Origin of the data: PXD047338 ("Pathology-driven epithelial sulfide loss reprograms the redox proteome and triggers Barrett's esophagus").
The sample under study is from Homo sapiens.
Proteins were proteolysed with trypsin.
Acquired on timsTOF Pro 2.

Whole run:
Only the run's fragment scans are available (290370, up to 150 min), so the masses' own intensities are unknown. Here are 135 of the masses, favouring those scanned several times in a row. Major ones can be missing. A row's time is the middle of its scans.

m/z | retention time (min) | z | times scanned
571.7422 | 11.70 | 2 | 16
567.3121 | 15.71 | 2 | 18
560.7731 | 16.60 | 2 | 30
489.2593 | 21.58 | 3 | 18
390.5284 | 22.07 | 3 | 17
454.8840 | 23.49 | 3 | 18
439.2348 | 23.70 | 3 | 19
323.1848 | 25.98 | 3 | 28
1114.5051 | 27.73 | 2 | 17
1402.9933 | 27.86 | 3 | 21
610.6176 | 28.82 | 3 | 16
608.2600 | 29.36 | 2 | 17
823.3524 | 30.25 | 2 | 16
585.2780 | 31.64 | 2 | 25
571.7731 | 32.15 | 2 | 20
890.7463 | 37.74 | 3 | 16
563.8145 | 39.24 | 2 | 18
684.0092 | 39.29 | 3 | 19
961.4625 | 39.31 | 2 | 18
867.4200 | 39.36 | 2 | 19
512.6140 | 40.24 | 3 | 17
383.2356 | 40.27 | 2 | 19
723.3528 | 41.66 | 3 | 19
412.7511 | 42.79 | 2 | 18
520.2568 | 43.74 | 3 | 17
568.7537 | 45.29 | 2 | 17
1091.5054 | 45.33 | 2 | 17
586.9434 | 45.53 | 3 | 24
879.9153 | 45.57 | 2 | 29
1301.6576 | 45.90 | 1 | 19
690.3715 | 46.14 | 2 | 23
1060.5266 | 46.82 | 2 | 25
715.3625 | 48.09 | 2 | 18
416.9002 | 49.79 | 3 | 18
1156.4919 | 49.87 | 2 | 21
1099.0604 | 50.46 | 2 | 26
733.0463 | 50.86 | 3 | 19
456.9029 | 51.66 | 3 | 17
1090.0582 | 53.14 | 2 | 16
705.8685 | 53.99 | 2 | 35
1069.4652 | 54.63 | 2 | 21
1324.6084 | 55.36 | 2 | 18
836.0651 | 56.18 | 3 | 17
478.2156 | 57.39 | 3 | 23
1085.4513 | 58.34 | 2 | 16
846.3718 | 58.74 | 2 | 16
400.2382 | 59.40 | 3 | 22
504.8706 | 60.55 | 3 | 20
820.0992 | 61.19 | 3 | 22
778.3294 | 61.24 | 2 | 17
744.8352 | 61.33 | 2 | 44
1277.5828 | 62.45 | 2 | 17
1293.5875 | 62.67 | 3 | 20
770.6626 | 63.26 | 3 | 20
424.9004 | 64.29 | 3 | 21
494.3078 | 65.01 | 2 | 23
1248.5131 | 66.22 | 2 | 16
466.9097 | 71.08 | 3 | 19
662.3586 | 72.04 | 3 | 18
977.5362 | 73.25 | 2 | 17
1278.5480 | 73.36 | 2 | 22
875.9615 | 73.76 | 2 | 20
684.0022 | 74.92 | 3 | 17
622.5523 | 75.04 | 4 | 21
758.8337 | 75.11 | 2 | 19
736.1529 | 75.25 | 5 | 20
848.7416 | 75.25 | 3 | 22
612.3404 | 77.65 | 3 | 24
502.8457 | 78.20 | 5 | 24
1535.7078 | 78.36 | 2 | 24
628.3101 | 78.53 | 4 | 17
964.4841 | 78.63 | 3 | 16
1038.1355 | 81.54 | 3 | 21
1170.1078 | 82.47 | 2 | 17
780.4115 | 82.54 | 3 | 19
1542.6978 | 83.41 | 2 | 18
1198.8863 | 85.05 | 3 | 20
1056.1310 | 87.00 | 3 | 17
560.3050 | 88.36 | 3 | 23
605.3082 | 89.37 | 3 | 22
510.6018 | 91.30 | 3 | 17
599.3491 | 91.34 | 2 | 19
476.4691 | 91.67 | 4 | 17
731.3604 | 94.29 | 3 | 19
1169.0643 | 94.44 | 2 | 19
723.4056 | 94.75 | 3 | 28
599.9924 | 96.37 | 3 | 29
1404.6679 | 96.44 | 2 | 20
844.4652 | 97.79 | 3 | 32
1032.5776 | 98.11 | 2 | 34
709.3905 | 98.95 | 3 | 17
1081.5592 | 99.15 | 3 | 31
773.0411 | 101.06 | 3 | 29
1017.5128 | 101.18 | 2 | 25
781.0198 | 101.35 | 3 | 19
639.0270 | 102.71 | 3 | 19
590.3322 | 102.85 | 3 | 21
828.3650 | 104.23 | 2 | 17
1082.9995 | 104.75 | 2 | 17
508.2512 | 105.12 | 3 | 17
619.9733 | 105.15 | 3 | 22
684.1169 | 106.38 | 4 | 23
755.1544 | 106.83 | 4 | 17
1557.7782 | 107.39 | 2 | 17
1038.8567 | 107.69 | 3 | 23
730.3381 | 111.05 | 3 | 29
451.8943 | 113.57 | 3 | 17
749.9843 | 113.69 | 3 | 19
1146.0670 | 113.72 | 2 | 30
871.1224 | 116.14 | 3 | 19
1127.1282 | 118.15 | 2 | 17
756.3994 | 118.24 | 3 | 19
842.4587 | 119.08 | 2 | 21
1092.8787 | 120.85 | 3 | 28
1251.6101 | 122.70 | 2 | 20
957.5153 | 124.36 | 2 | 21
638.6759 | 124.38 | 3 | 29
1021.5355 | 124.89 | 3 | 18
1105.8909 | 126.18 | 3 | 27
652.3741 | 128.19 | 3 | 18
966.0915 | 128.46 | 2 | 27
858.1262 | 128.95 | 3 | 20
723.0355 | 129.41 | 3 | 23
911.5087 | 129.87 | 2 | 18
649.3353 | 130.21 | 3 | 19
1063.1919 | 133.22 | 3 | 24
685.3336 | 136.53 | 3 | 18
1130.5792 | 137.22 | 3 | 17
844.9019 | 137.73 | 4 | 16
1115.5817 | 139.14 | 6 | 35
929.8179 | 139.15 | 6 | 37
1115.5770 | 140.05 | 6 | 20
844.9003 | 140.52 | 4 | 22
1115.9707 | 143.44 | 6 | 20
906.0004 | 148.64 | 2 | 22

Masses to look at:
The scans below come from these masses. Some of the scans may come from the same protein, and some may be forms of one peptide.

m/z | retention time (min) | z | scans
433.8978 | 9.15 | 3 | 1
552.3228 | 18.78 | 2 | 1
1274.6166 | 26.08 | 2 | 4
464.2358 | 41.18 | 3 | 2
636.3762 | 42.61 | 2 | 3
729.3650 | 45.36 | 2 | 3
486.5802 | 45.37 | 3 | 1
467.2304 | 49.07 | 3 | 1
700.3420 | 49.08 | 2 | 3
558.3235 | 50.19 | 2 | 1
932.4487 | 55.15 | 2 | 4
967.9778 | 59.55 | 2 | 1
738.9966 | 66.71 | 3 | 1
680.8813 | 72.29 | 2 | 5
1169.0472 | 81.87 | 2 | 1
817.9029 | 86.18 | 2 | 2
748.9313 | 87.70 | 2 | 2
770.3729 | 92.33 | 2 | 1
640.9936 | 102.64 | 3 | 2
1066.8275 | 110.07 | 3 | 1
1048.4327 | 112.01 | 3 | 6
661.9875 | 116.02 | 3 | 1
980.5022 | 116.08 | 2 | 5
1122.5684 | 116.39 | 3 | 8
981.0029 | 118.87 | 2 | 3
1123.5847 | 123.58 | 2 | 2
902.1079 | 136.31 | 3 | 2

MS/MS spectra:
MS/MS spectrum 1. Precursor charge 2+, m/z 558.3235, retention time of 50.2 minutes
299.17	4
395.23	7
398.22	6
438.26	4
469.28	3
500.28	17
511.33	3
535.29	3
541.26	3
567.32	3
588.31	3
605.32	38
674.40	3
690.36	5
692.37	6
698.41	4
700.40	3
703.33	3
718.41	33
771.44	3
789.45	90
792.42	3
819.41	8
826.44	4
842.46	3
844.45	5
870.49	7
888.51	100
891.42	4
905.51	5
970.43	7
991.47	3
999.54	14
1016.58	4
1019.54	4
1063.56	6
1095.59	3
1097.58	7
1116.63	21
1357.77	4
First choice: VQVALGNISSK
Probability: 99%
Source protein: Dynactin subunit 3 (DCTN3, O75935)
Explained peaks:
888.51: y9
789.45: y8
605.32: y6
718.41: y7
500.28: y10-NH3 2+
999.54: y10-NH3
870.49: y9-H2O
299.17: int(QVA)
1016.58: y10
771.44: y8-H2O
700.40: y7-H2O

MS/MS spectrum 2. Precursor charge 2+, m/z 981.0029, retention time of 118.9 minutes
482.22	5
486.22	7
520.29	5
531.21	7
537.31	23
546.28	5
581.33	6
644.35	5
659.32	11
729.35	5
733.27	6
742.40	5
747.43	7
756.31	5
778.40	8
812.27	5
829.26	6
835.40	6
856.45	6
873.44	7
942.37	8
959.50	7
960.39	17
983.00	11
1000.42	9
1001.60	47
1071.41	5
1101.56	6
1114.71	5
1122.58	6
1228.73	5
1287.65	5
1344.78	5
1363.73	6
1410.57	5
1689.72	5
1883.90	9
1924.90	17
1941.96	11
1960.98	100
First choice: EGDQTSN[Deamidated]NIPADIVFVLK
Probability: 55%
Source protein: DnaJ homolog subfamily B member 1 (DNAJB1, P25685), if the peptide is right
Explained peaks:
1960.98: precursor
1001.60: y9
960.39: b9
942.37: b9-H2O
531.21: b5
733.27: b7
1228.73: y11

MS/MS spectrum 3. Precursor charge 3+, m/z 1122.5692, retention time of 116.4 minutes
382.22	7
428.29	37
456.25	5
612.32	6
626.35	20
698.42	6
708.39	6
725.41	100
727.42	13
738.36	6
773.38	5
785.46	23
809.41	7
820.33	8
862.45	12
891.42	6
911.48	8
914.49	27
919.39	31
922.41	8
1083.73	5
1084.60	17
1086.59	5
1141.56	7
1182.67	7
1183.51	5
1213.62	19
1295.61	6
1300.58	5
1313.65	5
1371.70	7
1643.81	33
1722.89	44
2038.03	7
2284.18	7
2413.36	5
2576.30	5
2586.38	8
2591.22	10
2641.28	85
First choice: IQDVGLVPM[Oxidation]GGVM[Oxidation]SGAVPAAAAQEAVEEDIPIAK
Probability: 90%
Source protein: Large ribosomal subunit protein bL12m (MRPL12, P52815)
Explained peaks:
725.41: b7
2641.28: y27
1722.89: y17
428.29: y4
1643.81: b17
914.49: y8
626.35: b6
1213.62: y11
1084.60: y10
911.48: y18 2+
708.39: b7-NH3
456.25: b4

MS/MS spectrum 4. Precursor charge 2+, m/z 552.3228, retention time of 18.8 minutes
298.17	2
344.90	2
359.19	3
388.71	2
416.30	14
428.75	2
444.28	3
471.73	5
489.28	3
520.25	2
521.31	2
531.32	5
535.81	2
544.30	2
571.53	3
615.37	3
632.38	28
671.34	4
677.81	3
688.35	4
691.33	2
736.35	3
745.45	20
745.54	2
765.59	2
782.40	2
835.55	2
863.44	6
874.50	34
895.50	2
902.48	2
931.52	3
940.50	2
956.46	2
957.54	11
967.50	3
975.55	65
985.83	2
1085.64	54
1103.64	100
First choice: KTEITDKLR
Probability: 99%
Source protein: RuvB-like 1 (RUVBL1, Q9Y265)
Explained peaks:
1103.64: precursor
975.55: y8
874.50: y7
632.38: y5
745.45: y6
416.30: y3
957.54: y8-H2O
531.32: y4
688.35: b6
359.19: b3
428.75: y7-H2O 2+

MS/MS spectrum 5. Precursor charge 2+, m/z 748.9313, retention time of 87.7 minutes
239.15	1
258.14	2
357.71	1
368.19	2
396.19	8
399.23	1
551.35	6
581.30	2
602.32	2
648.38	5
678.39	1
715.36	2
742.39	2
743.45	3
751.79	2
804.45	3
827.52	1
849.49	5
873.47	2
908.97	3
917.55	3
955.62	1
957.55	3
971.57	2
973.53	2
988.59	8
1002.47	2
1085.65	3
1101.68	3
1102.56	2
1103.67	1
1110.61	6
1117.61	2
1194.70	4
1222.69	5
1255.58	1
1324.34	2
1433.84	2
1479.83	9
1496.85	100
First choice: [Gln->pyro-Glu]-QQGVLALRPYLQK
Probability: 90%
Source protein: Methionine--tRNA ligase, cytoplasmic (MARS1, P56192)
Explained peaks:
1496.85: precursor
396.19: b4
988.59: y8
551.35: y9 2+
849.49: b8
648.38: y5
1222.69: b11
1194.70: a11
1101.68: y9
917.55: y7
368.19: a4
971.57: y8-NH3

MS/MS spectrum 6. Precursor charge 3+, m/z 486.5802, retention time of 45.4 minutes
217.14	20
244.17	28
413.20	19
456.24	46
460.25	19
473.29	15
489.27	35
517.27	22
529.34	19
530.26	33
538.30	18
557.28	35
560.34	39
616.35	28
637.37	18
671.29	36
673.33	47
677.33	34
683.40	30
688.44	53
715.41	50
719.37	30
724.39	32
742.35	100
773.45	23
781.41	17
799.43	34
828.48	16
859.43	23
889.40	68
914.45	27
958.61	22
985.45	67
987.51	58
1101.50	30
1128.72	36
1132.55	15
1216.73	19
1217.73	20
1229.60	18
First choice: LDPFADGGKTPDPK
Probability: 99%
Source protein: Splicing factor 3B subunit 1 (SF3B1, O75533)
Explained peaks:
985.45: b10-NH3
456.24: y4
557.28: y5
799.43: y8
724.39: y7-H2O
244.17: y2
914.45: y9
1229.60: y12
781.41: y8-H2O
1132.55: y11

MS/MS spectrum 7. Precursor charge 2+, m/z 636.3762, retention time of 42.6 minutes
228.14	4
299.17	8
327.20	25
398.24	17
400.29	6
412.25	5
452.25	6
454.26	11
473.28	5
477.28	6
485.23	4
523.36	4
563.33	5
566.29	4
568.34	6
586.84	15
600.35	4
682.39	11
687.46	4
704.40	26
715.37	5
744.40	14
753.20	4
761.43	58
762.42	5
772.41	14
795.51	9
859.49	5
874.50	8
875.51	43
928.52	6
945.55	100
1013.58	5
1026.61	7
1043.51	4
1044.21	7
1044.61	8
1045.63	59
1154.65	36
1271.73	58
Compared with scan 1, the neutral mass is about 156.11 Da heavier. Shifted by that mass: that scan's y6 to 761.43 (y7 here), y7 to 874.50 (y8 here), y8 to 945.55 (y9 here), y9 to 1044.61 (y10 here).
First choice: VQVALGNISSKR
Probability: 99%
Source protein: Dynactin subunit 3 (DCTN3, O75935)
Explained peaks:
945.55: y9
761.43: y7
1154.65: y11-H2O
704.40: y6
327.20: b3
398.24: b4
586.84: y11 2+
744.40: y7-NH3
682.39: b7
299.17: int(QVA)
1044.61: y10
874.50: y8
1026.61: y10-H2O
928.52: y9-NH3
568.34: b6
477.28: y4
473.28: y9 2+
228.14: b2

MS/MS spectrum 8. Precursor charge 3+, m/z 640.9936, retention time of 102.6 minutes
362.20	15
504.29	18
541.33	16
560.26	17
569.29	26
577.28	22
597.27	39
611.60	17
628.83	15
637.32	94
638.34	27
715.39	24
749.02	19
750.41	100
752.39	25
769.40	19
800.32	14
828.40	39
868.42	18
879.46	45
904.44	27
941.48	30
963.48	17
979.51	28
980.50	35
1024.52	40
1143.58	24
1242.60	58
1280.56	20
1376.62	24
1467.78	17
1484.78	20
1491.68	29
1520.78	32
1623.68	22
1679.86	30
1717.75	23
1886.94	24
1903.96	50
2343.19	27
First choice: LQDREWLTELFQQSK
Probability: 99%
Source protein: Eukaryotic translation initiation factor 4 gamma 2 (EIF4G2, P78344)
Explained peaks:
750.41: y6
637.32: y5
879.46: y7
1024.52: b8-H2O
828.40: b6
980.50: y8
941.48: b7
1679.86: y13
904.44: y14 2+
577.28: b9-H2O 2+
963.48: y8-NH3

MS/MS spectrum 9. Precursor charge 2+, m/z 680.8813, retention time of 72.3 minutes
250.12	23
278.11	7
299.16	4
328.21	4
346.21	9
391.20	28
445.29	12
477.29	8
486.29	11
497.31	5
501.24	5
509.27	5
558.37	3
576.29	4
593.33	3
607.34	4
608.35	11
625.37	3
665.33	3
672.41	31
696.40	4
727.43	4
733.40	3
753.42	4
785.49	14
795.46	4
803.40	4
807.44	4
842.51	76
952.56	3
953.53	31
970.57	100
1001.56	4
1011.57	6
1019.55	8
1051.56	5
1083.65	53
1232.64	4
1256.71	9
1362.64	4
First choice: NYIQGINLVQAK
Probability: 99%
Source protein: Large ribosomal subunit protein bL12m (MRPL12, P52815)
Explained peaks:
970.57: y9
842.51: y8
1083.65: y10
672.41: y6
953.53: y9-NH3
391.20: b3
250.12: a2
785.49: y7
445.29: y4
346.21: y3
278.11: b2
501.24: b4-H2O
576.29: b5
803.40: b7
558.37: y5

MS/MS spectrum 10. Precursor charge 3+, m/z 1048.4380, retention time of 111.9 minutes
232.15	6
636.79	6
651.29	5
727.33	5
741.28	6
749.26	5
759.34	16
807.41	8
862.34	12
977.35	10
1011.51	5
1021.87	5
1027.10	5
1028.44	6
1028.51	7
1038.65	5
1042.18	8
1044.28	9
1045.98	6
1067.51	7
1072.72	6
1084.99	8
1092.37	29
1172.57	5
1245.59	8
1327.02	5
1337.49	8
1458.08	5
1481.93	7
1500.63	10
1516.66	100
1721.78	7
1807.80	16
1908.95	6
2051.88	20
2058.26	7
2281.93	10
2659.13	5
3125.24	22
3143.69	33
First choice: NGEEGM[Oxidation]DIDDPFSGFPMGM[Dioxidation]GGFTNVNFGR
Probability: 30%
Competing matches: NGEEGM[Oxidation]DIDDPFSGFPM[Dioxidation]GMGGFTNVNFGR 10%
The peaks do not settle the modification site.
Source protein: DnaJ homolog subfamily B member 1 (DNAJB1, P25685), if the peptide is right
Explained peaks (top candidate):
1516.66: y14
1092.37: b10
2051.88: y19
1807.80: y17
2281.93: y21
977.35: b9
807.41: y7
1011.51: y9
1027.10: precursor-CH4SO 3+

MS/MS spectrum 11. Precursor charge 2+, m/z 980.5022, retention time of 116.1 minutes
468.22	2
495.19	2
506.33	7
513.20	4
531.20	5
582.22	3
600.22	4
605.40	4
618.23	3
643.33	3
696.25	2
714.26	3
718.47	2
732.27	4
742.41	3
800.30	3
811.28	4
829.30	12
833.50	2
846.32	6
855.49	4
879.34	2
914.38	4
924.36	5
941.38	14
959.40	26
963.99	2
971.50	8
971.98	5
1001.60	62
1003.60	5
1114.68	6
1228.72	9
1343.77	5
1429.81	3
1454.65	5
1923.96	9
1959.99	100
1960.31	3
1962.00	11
First choice: EGDQTSNNIPADIVFVLK
Probability: 99%
Source protein: DnaJ homolog subfamily B member 1 (DNAJB1, P25685)
Explained peaks:
1959.99: precursor
1001.60: y9
959.40: b9
941.38: b9-H2O
829.30: b8-NH3
1228.72: y11
971.50: precursor-H2O 2+
506.33: y4
846.32: b8
1114.68: y10
531.20: b5
971.98: precursor-NH3 2+
1454.65: b14
600.22: b6-H2O
732.27: b7
513.20: b5-H2O
605.40: y5
1429.81: y13
618.23: b6
714.26: b7-H2O
833.50: y7
718.47: y6

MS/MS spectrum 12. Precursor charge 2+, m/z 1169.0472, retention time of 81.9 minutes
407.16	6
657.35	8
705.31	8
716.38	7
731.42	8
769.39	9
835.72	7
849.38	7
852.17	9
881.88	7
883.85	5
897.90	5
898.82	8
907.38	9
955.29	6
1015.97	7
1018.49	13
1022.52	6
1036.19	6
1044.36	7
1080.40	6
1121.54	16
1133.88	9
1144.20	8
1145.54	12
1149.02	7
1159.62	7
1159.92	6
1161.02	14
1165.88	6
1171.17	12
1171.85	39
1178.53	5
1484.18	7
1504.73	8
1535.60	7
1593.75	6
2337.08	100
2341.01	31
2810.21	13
First choice: ETEAALEFAQTQLAEQGEESR
Probability: 60%
Source protein: Glucose-induced degradation protein 8 homolog (GID8, Q9NWU2), if the peptide is right
Explained peaks:
2337.08: precursor
1018.49: y9
705.31: y6
1593.75: y14

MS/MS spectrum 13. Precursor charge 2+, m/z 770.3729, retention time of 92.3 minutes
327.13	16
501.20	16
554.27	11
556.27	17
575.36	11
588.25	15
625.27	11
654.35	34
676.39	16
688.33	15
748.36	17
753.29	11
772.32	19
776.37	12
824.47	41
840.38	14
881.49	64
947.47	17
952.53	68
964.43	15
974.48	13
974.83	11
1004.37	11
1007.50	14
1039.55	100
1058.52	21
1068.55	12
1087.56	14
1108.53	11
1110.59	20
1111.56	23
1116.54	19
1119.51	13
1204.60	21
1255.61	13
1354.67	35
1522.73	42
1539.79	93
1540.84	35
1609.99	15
First choice: GQDEASAGGIW[Trp->Kynurenin]GFIK
Probability: 85%
Source protein: Protein PRRC1 (PRRC1, Q96M27)
Explained peaks:
1039.55: y10
952.53: y9
881.49: y8
824.47: y7
1354.67: y13
654.35: y5
1110.59: y11
501.20: b5

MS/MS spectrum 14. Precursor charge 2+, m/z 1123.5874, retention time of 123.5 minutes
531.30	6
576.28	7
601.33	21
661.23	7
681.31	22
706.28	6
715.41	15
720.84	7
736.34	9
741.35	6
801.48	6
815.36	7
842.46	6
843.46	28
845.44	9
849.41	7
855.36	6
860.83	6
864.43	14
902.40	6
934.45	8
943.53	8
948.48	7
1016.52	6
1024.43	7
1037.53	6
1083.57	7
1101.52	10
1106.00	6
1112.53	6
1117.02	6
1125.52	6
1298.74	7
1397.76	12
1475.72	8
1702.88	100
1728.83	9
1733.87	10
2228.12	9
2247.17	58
First choice: IM[Oxidation]QEAFLVQEVVELPVTER
Probability: 90%
Source protein: TBC1 domain family member 10A (TBC1D10A, Q9BXI6)
Explained peaks:
843.46: y7
601.33: y5
1397.76: y12
736.34: b6
849.41: b7
948.48: b8

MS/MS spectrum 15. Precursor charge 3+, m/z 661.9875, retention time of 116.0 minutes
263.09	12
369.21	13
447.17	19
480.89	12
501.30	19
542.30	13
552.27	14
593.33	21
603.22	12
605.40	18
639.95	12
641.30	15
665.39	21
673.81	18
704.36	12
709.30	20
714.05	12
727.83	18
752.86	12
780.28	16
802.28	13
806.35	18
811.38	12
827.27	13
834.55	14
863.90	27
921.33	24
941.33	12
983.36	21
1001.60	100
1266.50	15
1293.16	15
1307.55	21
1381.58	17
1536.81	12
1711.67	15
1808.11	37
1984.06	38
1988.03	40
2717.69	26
First choice: EGDQTSNNIPADIVFVLK plus an aluminium ion in place of three protons (+23.958 Da), site not determined
Probability: 40%
Source protein: DnaJ homolog subfamily B member 1 (DNAJB1, P25685), if the peptide is right
Explained peaks:
1001.60: y9
983.36: b9
501.30: y9 2+
605.40: y5
1266.50: b12

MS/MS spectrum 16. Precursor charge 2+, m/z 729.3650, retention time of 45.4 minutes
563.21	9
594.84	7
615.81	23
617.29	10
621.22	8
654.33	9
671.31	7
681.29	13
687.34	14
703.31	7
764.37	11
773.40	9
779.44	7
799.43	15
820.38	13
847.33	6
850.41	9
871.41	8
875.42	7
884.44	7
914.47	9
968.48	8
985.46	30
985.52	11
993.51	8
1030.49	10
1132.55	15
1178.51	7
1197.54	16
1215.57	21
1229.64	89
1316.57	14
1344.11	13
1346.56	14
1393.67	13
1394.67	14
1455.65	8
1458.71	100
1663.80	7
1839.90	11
Same neutral mass as scan 6, at another charge and at about the same time. Recurring here: scan 6's y8, y9 and y11.
First choice: LDPFADGGKTPDPK
Probability: 90%
Source protein: Splicing factor 3B subunit 1 (SF3B1, O75533)
Explained peaks:
1229.64: y12
985.46: b10-NH3
1197.54: b12-NH3
1132.55: y11
799.43: y8
914.47: y9
968.48: y10-NH3

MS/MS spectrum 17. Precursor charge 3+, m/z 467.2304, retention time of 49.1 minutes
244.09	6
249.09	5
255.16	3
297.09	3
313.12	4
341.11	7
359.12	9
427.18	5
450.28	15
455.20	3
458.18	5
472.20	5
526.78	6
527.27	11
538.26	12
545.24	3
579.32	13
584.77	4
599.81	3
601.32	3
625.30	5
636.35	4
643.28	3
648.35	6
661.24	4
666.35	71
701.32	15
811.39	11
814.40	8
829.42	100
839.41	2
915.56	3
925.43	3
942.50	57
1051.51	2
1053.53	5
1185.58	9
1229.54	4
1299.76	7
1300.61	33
First choice: VDDQIYSEFRK
Probability: 99%
Source protein: Protein PBDC1 (PBDC1, Q9BVG4)
Explained peaks:
829.42: y6
666.35: y5
942.50: y7
1300.61: y10
450.28: y3
579.32: y4
527.27: y8-NH3 2+
1185.58: y9
359.12: int(DDQ)
526.78: y8-H2O 2+
648.35: y5-H2O
244.09: int(DQ)
458.18: b4
1053.53: y8-NH3
472.20: int(DDQI)

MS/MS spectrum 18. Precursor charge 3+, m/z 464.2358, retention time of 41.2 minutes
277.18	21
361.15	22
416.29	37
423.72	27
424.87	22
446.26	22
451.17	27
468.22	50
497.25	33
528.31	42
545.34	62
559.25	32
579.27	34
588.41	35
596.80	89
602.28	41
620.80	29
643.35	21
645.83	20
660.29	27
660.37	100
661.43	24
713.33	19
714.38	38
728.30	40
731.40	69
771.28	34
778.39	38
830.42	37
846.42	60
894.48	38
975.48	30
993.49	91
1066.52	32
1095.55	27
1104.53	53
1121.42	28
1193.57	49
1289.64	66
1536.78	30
First choice: TPAQMYPGPTVTK
Probability: 90%
Source protein: IQ domain-containing protein N (IQCN, Q9H0B3)
Explained peaks:
993.49: y9
596.80: y11 2+
1289.64: y12
1104.53: y10-NH3
528.31: y5-NH3
497.25: y9 2+
975.48: y9-H2O

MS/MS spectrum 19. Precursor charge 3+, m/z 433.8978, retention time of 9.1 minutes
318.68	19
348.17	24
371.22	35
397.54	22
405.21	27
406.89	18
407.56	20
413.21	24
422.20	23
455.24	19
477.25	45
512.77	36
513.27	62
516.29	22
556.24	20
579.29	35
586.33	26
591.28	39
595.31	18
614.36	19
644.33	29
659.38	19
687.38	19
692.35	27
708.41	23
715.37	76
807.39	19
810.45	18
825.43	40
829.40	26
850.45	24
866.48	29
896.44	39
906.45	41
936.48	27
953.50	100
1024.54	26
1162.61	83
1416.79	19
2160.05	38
First choice: M[Oxidation]KASGTLREYK
Probability: 99%
Source protein: Large ribosomal subunit protein eL20 (RPL18A, Q02543)
Explained peaks:
953.50: y8
477.25: y8 2+
512.77: y9 2+
866.48: y7
936.48: y8-NH3
1024.54: y9
422.20: y3-NH3
708.41: y5
595.31: y4

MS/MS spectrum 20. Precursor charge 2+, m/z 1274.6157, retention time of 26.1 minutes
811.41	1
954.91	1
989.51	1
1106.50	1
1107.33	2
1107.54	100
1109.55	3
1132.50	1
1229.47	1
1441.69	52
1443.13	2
First choice: NVYAKDWM[Oxidation]VMNM[Oxidation]TQNRVFLR
Probability: 20%
Competing matches: NVYAKDWM[Oxidation]VM[Oxidation]NMTQNRVFLR 20%; NVYAKDWMVM[Oxidation]NM[Oxidation]TQNRVFLR 15%
The peaks do not settle the modification site.
Source protein: Dedicator of cytokinesis protein 5 (DOCK5, Q9H7D0), if the peptide is right
Explained peaks (top candidate):
1106.50: b9-NH3

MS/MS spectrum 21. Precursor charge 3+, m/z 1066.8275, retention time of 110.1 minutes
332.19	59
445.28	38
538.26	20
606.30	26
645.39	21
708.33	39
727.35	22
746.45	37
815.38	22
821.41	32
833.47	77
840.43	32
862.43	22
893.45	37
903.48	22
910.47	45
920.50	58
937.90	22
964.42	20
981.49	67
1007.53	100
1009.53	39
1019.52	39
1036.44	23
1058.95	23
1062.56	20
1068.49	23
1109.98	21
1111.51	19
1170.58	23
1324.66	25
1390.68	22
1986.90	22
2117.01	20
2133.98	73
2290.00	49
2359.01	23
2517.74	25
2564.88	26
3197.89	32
First choice: FAGYVTSIAATELEDDDDDYSSSTSLLGQK
Probability: 90%
Source protein: Splicing factor 3B subunit 1 (SF3B1, O75533)
Explained peaks:
1007.53: y10
833.47: y8
981.49: b10
332.19: y3
920.50: y9
910.47: b9
708.33: b7-H2O
445.28: y4
746.45: y7
821.41: b8-H2O
1324.66: b13
1170.58: y11
1058.95: y19 2+
937.90: y17 2+
903.48: y9-NH3
645.39: y6
538.26: b5

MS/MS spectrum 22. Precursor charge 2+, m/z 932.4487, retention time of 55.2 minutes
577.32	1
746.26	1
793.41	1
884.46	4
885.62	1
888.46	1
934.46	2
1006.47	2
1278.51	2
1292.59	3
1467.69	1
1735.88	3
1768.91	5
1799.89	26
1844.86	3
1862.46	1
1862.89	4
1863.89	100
First choice: GAEEM[Oxidation]ETVIPVDVM[Oxidation]RR
Probability: 60%
Source protein: Parkinson disease protein 7 (PARK7, Q99497), if the peptide is right
Explained peaks:
1863.89: precursor
577.32: y4
888.46: y7
746.26: b7-H2O

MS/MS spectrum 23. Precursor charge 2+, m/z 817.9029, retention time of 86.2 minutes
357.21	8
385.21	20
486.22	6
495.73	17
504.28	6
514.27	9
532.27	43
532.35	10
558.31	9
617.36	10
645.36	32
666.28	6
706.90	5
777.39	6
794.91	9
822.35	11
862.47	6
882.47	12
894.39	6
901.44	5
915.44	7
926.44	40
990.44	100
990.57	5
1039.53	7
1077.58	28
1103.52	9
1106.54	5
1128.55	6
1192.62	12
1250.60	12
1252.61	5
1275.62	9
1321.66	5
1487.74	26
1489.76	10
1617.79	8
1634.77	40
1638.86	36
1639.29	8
First choice: DLGVFIPAPM[Oxidation]AQGM[Oxidation]R
Probability: 90%
Source protein: Eukaryotic translation initiation factor 4 gamma 2 (EIF4G2, P78344)
Explained peaks:
990.44: y9
532.27: b5
926.44: y9-CH4SO
645.36: b6
385.21: b4
495.73: y9 2+
1192.62: b12-CH4SO
1250.60: y11
822.35: y7
1103.52: y10
514.27: b5-H2O
357.21: a4
1039.53: b10-H2O

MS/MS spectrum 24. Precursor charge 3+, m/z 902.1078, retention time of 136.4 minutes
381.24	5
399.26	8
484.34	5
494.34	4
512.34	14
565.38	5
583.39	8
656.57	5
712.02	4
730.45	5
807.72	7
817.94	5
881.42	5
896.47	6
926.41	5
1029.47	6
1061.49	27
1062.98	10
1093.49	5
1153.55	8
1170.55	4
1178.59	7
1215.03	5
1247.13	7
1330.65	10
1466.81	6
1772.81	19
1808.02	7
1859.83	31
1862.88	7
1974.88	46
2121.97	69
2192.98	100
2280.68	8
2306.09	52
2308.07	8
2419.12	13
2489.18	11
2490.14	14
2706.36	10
First choice: TLALLAFDSPEESPFGDLLHTM[Oxidation]QR
Probability: 90%
Source protein: Glucose-induced degradation protein 8 homolog (GID8, Q9NWU2)
Explained peaks:
2192.98: y19
2121.97: y18
2306.09: y20
1974.88: y17
1859.83: y16
1061.49: y18 2+
1772.81: y15
512.34: b5
2419.12: y21
1330.65: y11
1153.55: y20 2+
399.26: b4
583.39: b6
896.47: y7-H2O
565.38: b6-H2O
381.24: b4-H2O
730.45: b7
494.34: b5-H2O

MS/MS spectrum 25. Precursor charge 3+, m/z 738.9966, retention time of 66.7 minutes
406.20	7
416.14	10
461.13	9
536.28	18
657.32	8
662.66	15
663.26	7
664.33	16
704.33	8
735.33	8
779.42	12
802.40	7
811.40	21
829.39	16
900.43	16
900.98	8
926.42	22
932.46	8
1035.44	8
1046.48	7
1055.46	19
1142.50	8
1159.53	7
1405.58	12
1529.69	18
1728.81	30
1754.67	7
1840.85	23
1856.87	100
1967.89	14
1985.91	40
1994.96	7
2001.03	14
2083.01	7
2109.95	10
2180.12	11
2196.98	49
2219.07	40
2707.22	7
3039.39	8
First choice: DDQGAAKPFTEEDFQEM[Oxidation]IK
Probability: 99%
Source protein: MAGUK p55 subfamily member 7 (MPP7, Q5T2T1)
Explained peaks:
1856.87: y16
1728.81: y14
926.42: y7
811.40: y6
1055.46: y8
536.28: y4
1529.69: y12
900.43: y15 2+
664.33: y5
829.39: y13 2+
1967.89: y17-NH3
416.14: b4
1142.50: b11-H2O
406.20: y6 2+

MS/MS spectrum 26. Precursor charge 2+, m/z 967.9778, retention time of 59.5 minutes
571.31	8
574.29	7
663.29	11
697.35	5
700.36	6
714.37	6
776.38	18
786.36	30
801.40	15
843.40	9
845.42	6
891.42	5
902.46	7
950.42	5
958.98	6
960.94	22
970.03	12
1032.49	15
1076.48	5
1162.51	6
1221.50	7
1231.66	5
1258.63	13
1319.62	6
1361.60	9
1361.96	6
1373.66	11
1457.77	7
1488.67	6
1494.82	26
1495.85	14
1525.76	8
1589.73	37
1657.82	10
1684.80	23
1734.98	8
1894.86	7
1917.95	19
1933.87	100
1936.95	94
First choice: KLASQADSTEQVDDTILT
Probability: 90%
Source protein: Stalled ribosome sensor GCN1 (GCN1, Q92616)
Explained peaks:
1589.73: b15
786.36: b15-H2O 2+
1684.80: b16-H2O
801.40: b8
1258.63: b12
1373.66: b13
843.40: b16-NH3 2+
902.46: b9
714.37: b7
958.98: precursor-H2O 2+
1488.67: b14
697.35: b7-NH3

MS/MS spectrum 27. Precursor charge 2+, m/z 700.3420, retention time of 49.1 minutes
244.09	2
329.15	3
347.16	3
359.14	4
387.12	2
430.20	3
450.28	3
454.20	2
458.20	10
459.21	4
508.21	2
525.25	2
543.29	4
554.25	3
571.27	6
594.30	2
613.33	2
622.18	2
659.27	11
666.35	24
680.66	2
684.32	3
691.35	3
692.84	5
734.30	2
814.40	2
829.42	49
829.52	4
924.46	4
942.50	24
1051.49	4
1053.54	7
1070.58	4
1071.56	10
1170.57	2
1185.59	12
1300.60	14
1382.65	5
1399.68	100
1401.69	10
The same neutral mass as scan 17, in a different charge state and at about the same time. Shared peaks include scan 17's b4, y3, y5, y6, y7, y9 and y10.
First choice: VDDQIYSEFRK
Probability: 99%
Source protein: Protein PBDC1 (PBDC1, Q9BVG4)
Explained peaks:
1399.68: precursor
829.42: y6
942.50: y7
666.35: y5
1300.60: y10
1185.59: y9
458.20: b4
1053.54: y8-NH3
571.27: b5
1070.58: y8
554.25: b5-NH3
450.28: y3
691.35: precursor-H2O 2+

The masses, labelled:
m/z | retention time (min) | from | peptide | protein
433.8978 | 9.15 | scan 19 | M[Oxidation]KASGTLREYK | RPL18A
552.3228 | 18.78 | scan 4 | KTEITDKLR | RUVBL1
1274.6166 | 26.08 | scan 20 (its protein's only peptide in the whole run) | NVYAKDWM[Oxidation]VMNM[Oxidation]TQNRVFLR (only a guess) | DOCK5, if the peptide is right (rests on one peptide)
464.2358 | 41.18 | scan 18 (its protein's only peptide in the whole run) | TPAQMYPGPTVTK | IQCN (rests on one peptide)
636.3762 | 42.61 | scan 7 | VQVALGNISSKR | DCTN3
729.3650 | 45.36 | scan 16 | LDPFADGGKTPDPK | SF3B1
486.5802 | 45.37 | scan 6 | LDPFADGGKTPDPK | SF3B1
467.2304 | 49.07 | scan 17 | VDDQIYSEFRK | PBDC1
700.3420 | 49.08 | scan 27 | VDDQIYSEFRK | PBDC1
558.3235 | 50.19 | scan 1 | VQVALGNISSK | DCTN3
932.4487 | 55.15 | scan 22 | GAEEM[Oxidation]ETVIPVDVM[Oxidation]RR (uncertain) | PARK7, if the peptide is right
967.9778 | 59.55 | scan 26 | KLASQADSTEQVDDTILT | GCN1
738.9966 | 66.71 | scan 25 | DDQGAAKPFTEEDFQEM[Oxidation]IK | MPP7
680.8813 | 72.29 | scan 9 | NYIQGINLVQAK | MRPL12
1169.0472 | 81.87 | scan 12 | ETEAALEFAQTQLAEQGEESR (uncertain) | GID8, if the peptide is right
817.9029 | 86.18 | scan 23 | DLGVFIPAPM[Oxidation]AQGM[Oxidation]R | EIF4G2
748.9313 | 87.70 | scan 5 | [Gln->pyro-Glu]-QQGVLALRPYLQK | MARS1
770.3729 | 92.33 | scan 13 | GQDEASAGGIW[Trp->Kynurenin]GFIK | PRRC1
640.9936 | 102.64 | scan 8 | LQDREWLTELFQQSK | EIF4G2
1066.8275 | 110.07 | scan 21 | FAGYVTSIAATELEDDDDDYSSSTSLLGQK | SF3B1
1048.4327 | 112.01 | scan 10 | NGEEGM[Oxidation]DIDDPFSGFPMGM[Dioxidation]GGFTNVNFGR (only a guess) | DNAJB1, if the peptide is right
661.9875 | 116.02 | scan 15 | EGDQTSNNIPADIVFVLK with an aluminium ion in place of three protons (+23.958 Da); the site is not settled (only a guess) | DNAJB1, if the peptide is right
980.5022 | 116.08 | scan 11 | EGDQTSNNIPADIVFVLK | DNAJB1
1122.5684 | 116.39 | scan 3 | IQDVGLVPM[Oxidation]GGVM[Oxidation]SGAVPAAAAQEAVEEDIPIAK | MRPL12
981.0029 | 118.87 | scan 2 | EGDQTSN[Deamidated]NIPADIVFVLK (uncertain) | DNAJB1, if the peptide is right
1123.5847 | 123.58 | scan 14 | IM[Oxidation]QEAFLVQEVVELPVTER | TBC1D10A
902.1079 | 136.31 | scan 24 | TLALLAFDSPEESPFGDLLHTM[Oxidation]QR | GID8

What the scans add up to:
- Scans 1 and 7: 2 peptides of Dynactin subunit 3 (DCTN3, O75935). These scans cover residues 40-51 of its 186 residues.
- Scans 3 and 9: 2 peptides of Large ribosomal subunit protein bL12m (MRPL12, P52815). These scans cover residues 92-125 and 151-162 of its 198 residues.
- Scans 6, 16 and 21: 2 peptides of Splicing factor 3B subunit 1 (SF3B1, O75533). These scans cover residues 51-80 and 133-146 of its 1304 residues.
- Scans 8 and 23: 2 peptides of Eukaryotic translation initiation factor 4 gamma 2 (EIF4G2, P78344). These scans cover residues 333-347 and 684-698 of its 907 residues.